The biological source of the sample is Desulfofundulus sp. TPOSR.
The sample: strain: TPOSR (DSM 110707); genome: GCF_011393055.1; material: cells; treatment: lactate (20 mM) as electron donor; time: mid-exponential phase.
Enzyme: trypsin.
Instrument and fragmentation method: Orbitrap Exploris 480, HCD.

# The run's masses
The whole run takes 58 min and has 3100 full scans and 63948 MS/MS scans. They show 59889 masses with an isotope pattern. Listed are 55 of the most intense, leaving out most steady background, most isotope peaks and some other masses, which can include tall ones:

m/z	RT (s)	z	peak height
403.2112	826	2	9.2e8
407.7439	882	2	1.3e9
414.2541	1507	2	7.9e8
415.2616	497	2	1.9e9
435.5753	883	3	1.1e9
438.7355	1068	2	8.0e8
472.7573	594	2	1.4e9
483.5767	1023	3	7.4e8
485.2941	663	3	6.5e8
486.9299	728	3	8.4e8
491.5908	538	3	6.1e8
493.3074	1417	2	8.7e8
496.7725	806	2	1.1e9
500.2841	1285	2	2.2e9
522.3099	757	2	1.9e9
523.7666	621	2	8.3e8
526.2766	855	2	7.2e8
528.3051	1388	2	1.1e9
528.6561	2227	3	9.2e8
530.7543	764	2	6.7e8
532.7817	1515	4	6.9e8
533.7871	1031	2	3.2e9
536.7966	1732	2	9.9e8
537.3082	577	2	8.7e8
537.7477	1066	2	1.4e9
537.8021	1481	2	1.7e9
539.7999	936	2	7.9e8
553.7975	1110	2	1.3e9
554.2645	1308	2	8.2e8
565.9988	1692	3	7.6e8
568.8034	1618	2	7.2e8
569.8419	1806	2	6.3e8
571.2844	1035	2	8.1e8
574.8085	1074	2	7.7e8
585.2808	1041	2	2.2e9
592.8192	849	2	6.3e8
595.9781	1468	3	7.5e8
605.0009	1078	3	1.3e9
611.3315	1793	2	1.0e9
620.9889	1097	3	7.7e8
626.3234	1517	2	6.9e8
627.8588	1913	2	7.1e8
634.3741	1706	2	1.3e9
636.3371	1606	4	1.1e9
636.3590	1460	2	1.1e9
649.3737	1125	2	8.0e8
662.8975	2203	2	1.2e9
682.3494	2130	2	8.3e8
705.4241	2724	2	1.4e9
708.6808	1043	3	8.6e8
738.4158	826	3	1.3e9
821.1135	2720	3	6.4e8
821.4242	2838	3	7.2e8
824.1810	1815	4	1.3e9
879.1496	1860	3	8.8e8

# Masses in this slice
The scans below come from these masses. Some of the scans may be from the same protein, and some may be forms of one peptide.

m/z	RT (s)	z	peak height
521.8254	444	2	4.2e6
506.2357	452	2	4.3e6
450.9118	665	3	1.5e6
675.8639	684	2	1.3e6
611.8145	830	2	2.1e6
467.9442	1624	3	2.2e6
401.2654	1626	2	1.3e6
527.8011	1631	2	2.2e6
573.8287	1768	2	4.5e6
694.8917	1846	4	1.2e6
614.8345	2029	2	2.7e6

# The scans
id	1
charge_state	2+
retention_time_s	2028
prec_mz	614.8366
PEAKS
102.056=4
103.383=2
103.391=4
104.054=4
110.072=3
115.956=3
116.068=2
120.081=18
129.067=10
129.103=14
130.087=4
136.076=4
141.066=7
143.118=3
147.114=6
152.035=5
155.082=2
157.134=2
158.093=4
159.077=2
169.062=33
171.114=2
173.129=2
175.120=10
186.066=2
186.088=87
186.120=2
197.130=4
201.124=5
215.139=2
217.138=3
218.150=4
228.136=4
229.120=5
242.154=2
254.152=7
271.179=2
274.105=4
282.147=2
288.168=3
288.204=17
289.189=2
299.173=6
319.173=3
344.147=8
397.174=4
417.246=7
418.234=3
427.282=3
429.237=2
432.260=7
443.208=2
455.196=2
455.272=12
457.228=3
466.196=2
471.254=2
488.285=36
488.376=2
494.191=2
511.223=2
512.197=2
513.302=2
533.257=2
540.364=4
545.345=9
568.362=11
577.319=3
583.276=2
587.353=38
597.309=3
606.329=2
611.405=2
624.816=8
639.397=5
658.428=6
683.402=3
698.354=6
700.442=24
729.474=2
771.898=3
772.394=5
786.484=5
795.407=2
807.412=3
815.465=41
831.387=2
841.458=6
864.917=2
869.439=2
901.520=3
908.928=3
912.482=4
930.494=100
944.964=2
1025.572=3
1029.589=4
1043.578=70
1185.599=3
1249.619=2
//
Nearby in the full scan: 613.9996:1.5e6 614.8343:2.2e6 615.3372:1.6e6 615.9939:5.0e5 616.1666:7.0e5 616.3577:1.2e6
Peak identities: y1 = 175.120 | y2 = 288.204 | y3 = 417.246 | y4 = 488.285 | y5 = 587.353 | y6 = 700.442 | y7 = 815.465 | y8 = 930.494 | y9 = 1043.578 | b2 = 186.088 | b3 = 299.173 | y4-NH3 = 471.254 | y8-H2O = 912.482 | y9-H2O = 1025.572 | y10-H2O^2+ = 577.319 | b2-NH3 = 169.062 | b3-NH3 = 282.147 | b4-NH3 = 397.174 | b5-NH3 = 512.197 | a2 = 158.093 | a3 = 271.179 | int. VA-CO = 143.118 | int. VA = 171.114 | int. ID-CO = 201.124 | int. ID = 229.120 | int. IDD = 344.147 | int. IDDL = 457.228 | imm(E) = 102.056
Possible peptides:
* GQIDDLVAEIR (0.90)
Protein: UvrABC system protein B (uvrB, A0A1M6C369, Desulfofundulus thermosubterraneus)

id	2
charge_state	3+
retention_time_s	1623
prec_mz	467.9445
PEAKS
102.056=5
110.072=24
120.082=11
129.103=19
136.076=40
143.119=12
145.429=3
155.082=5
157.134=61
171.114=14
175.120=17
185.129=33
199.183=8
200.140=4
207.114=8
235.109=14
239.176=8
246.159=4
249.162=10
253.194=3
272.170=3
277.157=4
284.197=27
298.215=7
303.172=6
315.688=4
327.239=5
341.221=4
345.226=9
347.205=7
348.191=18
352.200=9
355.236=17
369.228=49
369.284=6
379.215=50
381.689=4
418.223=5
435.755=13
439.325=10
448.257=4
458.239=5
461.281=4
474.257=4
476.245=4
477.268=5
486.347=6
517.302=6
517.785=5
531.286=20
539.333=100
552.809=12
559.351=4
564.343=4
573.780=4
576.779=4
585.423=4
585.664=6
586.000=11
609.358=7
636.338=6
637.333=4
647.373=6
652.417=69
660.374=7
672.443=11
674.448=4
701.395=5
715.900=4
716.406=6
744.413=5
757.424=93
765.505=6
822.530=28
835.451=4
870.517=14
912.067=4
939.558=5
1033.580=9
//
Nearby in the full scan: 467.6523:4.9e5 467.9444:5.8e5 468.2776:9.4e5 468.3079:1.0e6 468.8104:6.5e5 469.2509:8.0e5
Peak identities: y1 = 175.120 | y5 = 660.374 | y6 = 757.424 | y6^2+ = 379.215 | y7 = 870.517 | y7^2+ = 435.755 | y8 = 1033.580 | y9^2+ = 552.809 | y10^2+ = 609.358 | b2 = 185.129 | b3 = 298.215 | a2 = 157.134 | int. LAY = 348.191 | int. ILAY = 461.281 | imm(E) = 102.056 | imm(Y) = 136.076
Possible peptides:
* AILAYLPEEKVR (0.99)
Protein: Glycerol operon regulatory protein (GFC01_10155, A0A6N7IU44, Desulfofundulus thermobenzoicus)
Looks chimeric with: IGIIAVPPR (2+, m/z 468.31): b2 = 171.114 | b3 = 284.197 | y3 = 369.228 | y5 = 539.333 | y6 = 652.417 | y7 = 765.505 | y8 = 822.530

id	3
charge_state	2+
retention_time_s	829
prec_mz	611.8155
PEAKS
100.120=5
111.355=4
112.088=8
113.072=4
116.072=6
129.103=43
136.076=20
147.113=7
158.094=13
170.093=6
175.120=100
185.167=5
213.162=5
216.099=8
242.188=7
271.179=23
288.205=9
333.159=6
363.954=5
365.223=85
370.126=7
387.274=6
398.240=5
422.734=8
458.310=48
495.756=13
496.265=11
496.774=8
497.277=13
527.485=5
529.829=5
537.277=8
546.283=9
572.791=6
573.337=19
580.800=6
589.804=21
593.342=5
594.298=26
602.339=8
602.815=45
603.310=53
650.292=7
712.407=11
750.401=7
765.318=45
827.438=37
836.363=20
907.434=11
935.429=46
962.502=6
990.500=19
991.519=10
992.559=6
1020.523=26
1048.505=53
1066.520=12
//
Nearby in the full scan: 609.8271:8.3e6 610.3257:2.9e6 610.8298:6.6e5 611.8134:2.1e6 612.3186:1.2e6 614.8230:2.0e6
Peak identities: y1 = 175.120 | y2 = 288.205 | y3 = 387.274 | y4 = 458.310 | y5 = 573.337 | y6^2+ = 365.223 | y7^2+ = 422.734 | b3 = 216.099 | b6 = 650.292 | b7 = 765.318 | b8 = 836.363 | b9 = 935.429 | b10 = 1048.505 | y1-NH3 = 158.094 | y2-NH3 = 271.179 | y6-NH3 = 712.407 | y7-NH3 = 827.438 | y8-NH3 = 990.500 | y8-NH3^2+ = 495.756 | y9-NH3^2+ = 546.283 | a9 = 907.434 | parent-H2O^2+ = 602.815 | int. VL-CO = 185.167 | int. VL = 213.162 | imm(R-NH3) = 112.088 | imm(Y) = 136.076
Possible peptides:
* GGTYDRDAVLR (0.99)
Protein: UvrABC system protein B (uvrB, A0A1M6C369, Desulfofundulus thermosubterraneus)

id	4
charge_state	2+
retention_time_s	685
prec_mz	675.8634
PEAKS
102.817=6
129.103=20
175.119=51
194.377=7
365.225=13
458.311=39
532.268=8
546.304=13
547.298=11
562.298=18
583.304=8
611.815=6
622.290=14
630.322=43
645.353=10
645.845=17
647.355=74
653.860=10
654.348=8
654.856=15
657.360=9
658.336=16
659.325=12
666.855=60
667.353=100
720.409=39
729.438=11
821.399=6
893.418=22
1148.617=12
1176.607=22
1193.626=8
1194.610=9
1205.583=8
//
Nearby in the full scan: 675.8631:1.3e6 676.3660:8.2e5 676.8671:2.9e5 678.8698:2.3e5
Relative to scan 3, this peptide measures about 128.10 Da heavier. The peaks in common include scan 3's y1, y4 and y6^2+. Moved by the same mass: that scan's b7 to 893.418 (b8 here), b10 to 1176.607 (b11 here).
Peak identities: y1 = 175.119 | y4 = 458.311 | y6 = 729.438 | y6^2+ = 365.225 | y10^2+ = 583.304 | y11^2+ = 611.815 | b6 = 622.290 | b8 = 893.418 | b10^2+ = 532.268 | b11 = 1176.607 | y11-NH3 = 1205.583 | a11 = 1148.617 | parent-H2O^2+ = 666.855 | parent-NH3^2+ = 667.353
Possible peptides:
* KGGTYDRDAVLR (0.99)
Protein: UvrABC system protein B (uvrB, A0A1M6C369, Desulfofundulus thermosubterraneus)

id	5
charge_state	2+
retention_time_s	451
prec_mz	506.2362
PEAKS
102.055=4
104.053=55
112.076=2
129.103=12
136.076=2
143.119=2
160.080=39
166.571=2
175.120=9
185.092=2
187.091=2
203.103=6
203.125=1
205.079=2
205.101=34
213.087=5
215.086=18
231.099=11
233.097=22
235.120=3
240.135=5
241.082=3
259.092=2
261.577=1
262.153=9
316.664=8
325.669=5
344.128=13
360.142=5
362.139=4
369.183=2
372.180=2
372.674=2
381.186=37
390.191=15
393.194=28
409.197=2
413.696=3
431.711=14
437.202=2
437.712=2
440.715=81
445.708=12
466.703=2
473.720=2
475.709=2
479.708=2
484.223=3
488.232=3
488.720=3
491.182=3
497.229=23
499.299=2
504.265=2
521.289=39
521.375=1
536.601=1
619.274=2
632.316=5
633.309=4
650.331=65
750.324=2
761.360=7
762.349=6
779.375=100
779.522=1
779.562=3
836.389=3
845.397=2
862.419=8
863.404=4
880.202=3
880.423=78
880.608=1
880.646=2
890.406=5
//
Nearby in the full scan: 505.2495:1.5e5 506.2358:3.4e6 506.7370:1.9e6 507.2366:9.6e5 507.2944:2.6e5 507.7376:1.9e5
Peak identities: y1 = 175.120 | y2 = 262.153 | y3 = 393.194 | y4 = 521.289 | y5 = 650.331 | y5^2+ = 325.669 | y6 = 779.375 | y6^2+ = 390.191 | y7 = 880.423 | y7^2+ = 440.715 | b2 = 233.097 | b3 = 362.139 | b4 = 491.182 | b5 = 619.274 | b6 = 750.324 | y4-NH3 = 504.265 | y5-H2O = 632.316 | y5-NH3 = 633.309 | y5-H2O^2+ = 316.664 | y6-H2O = 761.360 | y6-NH3 = 762.349 | y6-H2O^2+ = 381.186 | y7-H2O = 862.419 | y7-NH3 = 863.404 | y7-H2O^2+ = 431.711 | b2-H2O = 215.086 | b3-H2O = 344.128 | a2 = 205.101 | parent-H2O^2+ = 497.229 | int. TE-CO = 203.103 | int. TE-H2O = 213.087 | int. TE = 231.099 | int. EE-H2O = 241.082 | int. EE = 259.092 | int. TEE = 360.142 | imm(E) = 102.055 | imm(M) = 104.053
Possible peptides:
* MTEEKMSR (0.99)
Protein: Glycerol operon regulatory protein (GFC01_10155, A0A6N7IU44, Desulfofundulus thermobenzoicus)

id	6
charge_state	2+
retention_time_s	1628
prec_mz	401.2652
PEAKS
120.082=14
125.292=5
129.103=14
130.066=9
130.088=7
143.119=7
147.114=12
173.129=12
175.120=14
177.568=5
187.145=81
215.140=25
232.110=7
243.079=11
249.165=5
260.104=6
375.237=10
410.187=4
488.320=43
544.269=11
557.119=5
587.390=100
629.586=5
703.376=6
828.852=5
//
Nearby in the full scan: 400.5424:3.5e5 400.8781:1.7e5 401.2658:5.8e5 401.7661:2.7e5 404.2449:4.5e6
Peak identities: y1 = 175.120 | y3 = 375.237 | y4 = 488.320 | y5 = 587.390 | b2 = 215.140 | a2 = 187.145
Possible peptides:
* TLVLSLR (0.95)
Protein: UvrABC system protein B (uvrB, A0A1M6C369, Desulfofundulus thermosubterraneus)

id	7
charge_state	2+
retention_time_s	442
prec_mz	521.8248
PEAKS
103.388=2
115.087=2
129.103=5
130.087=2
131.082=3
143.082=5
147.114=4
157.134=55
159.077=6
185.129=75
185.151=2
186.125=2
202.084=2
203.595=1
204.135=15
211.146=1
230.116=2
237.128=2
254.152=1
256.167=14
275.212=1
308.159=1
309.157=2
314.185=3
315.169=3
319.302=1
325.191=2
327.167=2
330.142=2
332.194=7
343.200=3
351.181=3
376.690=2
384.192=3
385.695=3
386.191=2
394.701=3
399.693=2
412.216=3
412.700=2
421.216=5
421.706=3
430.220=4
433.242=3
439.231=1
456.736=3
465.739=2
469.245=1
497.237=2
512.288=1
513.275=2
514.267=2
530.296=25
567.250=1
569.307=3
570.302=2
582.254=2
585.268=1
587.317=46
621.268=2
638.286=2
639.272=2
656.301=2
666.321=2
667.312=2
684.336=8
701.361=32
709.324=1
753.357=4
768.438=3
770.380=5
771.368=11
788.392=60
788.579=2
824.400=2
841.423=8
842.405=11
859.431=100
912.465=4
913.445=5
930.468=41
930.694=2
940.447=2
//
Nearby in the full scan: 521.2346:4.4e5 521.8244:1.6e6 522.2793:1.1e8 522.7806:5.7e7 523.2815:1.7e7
Peak identities: no ion series assigned
Possible peptides: unidentified
Some peaks fit a peptide that may have been co-isolated: LAASNGPTQGK (2+, m/z 522.28): y1 = 147.114 | b2 = 185.129 | y2 = 204.135 | b3 = 256.167 | y3 = 332.194 | b4 = 343.200 | y4 = 433.242 | y5 = 530.296 | y6 = 587.317 | y7 = 701.361 | y8 = 788.392 | y9 = 859.431 | y10 = 930.468

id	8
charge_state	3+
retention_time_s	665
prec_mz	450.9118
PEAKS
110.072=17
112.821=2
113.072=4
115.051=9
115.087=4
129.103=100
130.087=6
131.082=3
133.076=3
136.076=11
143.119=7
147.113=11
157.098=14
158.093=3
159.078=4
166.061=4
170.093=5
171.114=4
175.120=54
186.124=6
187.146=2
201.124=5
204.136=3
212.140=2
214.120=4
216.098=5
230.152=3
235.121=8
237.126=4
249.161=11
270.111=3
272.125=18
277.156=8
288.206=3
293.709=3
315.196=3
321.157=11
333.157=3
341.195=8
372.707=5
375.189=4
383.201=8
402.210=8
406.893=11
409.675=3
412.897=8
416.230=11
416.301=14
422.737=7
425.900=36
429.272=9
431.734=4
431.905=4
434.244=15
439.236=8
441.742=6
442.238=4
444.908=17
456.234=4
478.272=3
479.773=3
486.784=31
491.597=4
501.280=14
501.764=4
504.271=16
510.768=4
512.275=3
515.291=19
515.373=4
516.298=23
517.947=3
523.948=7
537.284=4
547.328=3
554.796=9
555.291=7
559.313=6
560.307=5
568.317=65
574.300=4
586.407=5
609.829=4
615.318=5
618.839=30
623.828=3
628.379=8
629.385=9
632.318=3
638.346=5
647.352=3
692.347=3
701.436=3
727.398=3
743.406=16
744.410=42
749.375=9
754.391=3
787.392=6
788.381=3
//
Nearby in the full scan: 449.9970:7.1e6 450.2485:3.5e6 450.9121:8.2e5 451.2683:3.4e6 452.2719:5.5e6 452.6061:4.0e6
Compared with scan 3, this peptide measures about 128.10 Da heavier. Shared peaks include that scan's b3. Shifted by that mass, divided by the ion's charge: scan 3's y2 to 416.301 (y3 here), y3 to 515.373 (y4 here), y4 to 586.407 (y5 here), y5 to 701.436 (y6 here), y6^2+ to 429.272 (y7^2+ here).
Peak identities: y1 = 147.113 | y3 = 416.301 | y4 = 515.373 | y5 = 586.407 | y5^2+ = 293.709 | y6 = 701.436 | y7^2+ = 429.272 | y8^2+ = 486.784 | y9^2+ = 568.317 | y10^2+ = 618.839 | y10^3+ = 412.897 | y11^2+ = 647.352 | y11^3+ = 431.905 | b2 = 115.051 | b3 = 216.098 | y1-H2O = 129.103 | y1-NH3 = 130.087 | y8-NH3^2+ = 478.272 | y9-H2O^2+ = 559.313 | y10-H2O^2+ = 609.829 | y11-H2O^2+ = 638.346 | b8-H2O^2+ = 409.675 | parent-H2O^3+ = 444.908 | imm(Y) = 136.076
Possible peptides:
* GGTYDRDAVLRK (0.99)
Protein: UvrABC system protein B (uvrB, A0A1M6C369, Desulfofundulus thermosubterraneus)
Looks chimeric with: TKPHVNVGTIGHVDHGK (4+, m/z 449.75): y2 = 204.136 | b2 = 230.152 | y3 = 341.195 | y5 = 555.291 | y6 = 692.347 | y7 = 749.375

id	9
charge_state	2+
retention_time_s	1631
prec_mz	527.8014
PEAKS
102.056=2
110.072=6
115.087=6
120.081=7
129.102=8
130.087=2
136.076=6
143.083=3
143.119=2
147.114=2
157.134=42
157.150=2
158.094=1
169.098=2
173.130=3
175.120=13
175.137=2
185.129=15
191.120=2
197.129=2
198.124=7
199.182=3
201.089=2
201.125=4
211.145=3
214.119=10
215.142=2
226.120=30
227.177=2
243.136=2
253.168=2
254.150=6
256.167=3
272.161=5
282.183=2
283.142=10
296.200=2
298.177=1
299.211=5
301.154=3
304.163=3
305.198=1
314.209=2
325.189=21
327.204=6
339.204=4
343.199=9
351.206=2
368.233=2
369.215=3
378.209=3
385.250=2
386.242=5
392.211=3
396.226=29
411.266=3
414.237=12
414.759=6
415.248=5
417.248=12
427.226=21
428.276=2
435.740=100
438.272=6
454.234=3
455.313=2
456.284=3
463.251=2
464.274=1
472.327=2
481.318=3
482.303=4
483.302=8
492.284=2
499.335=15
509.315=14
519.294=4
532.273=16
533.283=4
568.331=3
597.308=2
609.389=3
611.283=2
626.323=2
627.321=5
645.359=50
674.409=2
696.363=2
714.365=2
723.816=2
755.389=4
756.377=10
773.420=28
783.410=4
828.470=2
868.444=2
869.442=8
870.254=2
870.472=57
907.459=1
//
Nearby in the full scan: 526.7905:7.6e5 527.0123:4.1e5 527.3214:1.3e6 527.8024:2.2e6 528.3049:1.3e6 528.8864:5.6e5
Peak identities: y1 = 175.120 | y2 = 304.163 | y3 = 417.248 | y4 = 532.273 | y5 = 645.359 | y6 = 773.420 | y7 = 870.472 | y7^2+ = 435.740 | y8^2+ = 492.284 | b2 = 185.129 | b3 = 282.183 | y1-NH3 = 158.094 | y6-H2O^2+ = 378.209 | y7-NH3^2+ = 427.226 | a2 = 157.134 | int. PQ-CO = 198.124 | int. LP = 211.145 | int. LE-CO = 215.142 | int. PQ = 226.120 | int. LE = 243.136 | int. LPQ = 339.204 | int. PQID = 454.234 | int. PQIDLE = 696.363 | imm(E) = 102.056
Possible peptides:
* ALPQIDLER (0.99)
Protein: Type 3 secretion system ATPase (SAMN02745219_01584, A0A1M6FXH8, Desulfofundulus thermosubterraneus)

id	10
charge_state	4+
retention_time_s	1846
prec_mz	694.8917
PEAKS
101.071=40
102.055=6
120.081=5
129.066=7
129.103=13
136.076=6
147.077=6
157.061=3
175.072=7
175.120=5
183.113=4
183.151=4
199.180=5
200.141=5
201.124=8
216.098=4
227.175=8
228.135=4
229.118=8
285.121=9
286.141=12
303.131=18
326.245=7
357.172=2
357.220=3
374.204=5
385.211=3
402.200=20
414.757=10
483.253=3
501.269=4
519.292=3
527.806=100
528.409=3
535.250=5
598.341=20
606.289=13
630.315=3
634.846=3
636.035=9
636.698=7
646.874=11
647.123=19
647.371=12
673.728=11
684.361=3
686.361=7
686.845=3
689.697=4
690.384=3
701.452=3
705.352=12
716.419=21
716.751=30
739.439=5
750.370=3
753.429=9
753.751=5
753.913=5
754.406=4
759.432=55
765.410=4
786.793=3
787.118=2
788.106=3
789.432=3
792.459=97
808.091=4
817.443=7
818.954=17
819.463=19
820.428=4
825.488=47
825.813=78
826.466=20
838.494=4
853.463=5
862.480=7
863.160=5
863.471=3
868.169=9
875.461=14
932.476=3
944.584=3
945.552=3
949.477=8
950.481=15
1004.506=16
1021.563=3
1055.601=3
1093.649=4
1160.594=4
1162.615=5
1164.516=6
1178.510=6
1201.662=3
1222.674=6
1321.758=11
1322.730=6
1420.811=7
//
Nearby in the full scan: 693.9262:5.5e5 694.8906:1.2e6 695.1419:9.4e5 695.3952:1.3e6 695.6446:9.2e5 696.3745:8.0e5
Peak identities: y1 = 175.120 | y7^2+ = 414.757 | y9^2+ = 527.806 | y15^2+ = 818.954 | y16^3+ = 598.341 | y17^3+ = 636.035 | y18^3+ = 673.728 | y19^3+ = 716.419 | y20^3+ = 759.432 | y21^3+ = 792.459 | y23^3+ = 868.169 | b2 = 175.072 | b3 = 303.131 | b4 = 402.200 | b5 = 501.269 | b6 = 630.315 | y9-NH3^2+ = 519.292 | y13-H2O = 1420.811 | b2-H2O = 157.061 | b3-H2O = 285.121 | b5-H2O = 483.253 | b16-NH3^2+ = 853.463 | a2 = 147.077 | a4 = 374.204 | parent-H2O^4+ = 690.384 | int. LS-H2O = 183.113 | int. II-CO = 199.180 | int. QV-CO = 200.141 | int. LS = 201.124 | int. SQ = 216.098 | int. II = 227.175 | int. QV = 228.135 | int. VE = 229.118 | int. GLVD = 385.211 | imm(Q) = 101.071 | imm(E) = 102.055 | y19^3+ isotope = 716.751 | y15^2+ isotope = 819.463
Possible peptides:
* SSQVVEQIIRPTGLVDPELSVRPTR (0.99)
Protein: UvrABC system protein B (uvrB, A0A1M6C369, Desulfofundulus thermosubterraneus)

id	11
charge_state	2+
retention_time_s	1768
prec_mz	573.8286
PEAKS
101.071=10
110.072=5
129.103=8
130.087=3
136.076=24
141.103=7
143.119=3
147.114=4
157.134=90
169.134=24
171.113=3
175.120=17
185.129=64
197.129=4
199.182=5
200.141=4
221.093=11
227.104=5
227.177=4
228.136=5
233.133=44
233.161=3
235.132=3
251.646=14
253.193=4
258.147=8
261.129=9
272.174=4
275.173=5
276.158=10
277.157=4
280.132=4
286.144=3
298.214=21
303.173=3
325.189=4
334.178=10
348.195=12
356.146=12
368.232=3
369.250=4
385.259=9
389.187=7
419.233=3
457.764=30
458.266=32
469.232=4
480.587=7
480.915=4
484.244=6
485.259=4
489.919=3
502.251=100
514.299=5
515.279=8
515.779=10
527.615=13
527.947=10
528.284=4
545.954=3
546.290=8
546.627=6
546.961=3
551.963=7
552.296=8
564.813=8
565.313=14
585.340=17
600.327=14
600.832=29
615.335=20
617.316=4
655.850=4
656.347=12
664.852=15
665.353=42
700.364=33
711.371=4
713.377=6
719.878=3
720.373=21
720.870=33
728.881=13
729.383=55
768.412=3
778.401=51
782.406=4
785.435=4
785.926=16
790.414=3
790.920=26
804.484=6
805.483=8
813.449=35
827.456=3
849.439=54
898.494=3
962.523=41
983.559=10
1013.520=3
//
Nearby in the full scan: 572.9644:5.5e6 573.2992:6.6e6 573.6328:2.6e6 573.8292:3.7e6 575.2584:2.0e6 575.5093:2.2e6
Relative to scan 2, this peptide measures about 255.17 Da lighter. Shared peaks include that scan's b2 and b3. Shifted by that mass: that scan's y6 to 502.251 (y4 here), y7 to 615.335 (y5 here), y8 to 778.401 (y6 here).
Peak identities: y1 = 147.114 | y2 = 276.158 | y4 = 502.251 | y5 = 615.335 | y6 = 778.401 | y7 = 849.439 | y8 = 962.523 | b2 = 185.129 | b3 = 298.214 | b4 = 369.250 | y1-H2O = 129.103 | y1-NH3 = 130.087 | y2-H2O = 258.147 | y4-H2O = 484.244 | a2 = 157.134 | parent-NH3^2+ = 565.313 | int. LAY = 348.195 | int. PEE = 356.146 | int. LPEE = 469.232 | imm(Y) = 136.076
Possible peptides:
* AILAYLPEEK (0.99)
Protein: Glycerol operon regulatory protein (GFC01_10155, A0A6N7IU44, Desulfofundulus thermobenzoicus)

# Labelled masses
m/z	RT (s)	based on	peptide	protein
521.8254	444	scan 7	unknown	-
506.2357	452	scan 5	MTEEKMSR	Glycerol operon regulatory protein (A0A6N7IU44)
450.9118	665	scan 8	GGTYDRDAVLRK	uvrB
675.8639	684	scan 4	KGGTYDRDAVLR	uvrB
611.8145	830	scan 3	GGTYDRDAVLR	uvrB
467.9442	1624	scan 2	AILAYLPEEKVR	Glycerol operon regulatory protein (A0A6N7IU44)
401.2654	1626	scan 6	TLVLSLR	uvrB
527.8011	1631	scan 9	ALPQIDLER	Type 3 secretion system ATPase (A0A1M6FXH8)
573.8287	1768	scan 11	AILAYLPEEK	Glycerol operon regulatory protein (A0A6N7IU44)
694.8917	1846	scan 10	SSQVVEQIIRPTGLVDPELSVRPTR	uvrB
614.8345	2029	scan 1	GQIDDLVAEIR	uvrB

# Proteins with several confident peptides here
- Scans 1, 3, 4, 6, 8 and 10: 6 peptides of UvrABC system protein B (uvrB, A0A1M6C369, Desulfofundulus thermosubterraneus). These scans cover residues 159-178 and 407-442 of its 680 residues.
- Scans 2, 5 and 11: 3 peptides of Glycerol operon regulatory protein (GFC01_10155, A0A6N7IU44, Desulfofundulus thermobenzoicus). These scans cover residues 153-164 and 236-243 of its 271 residues.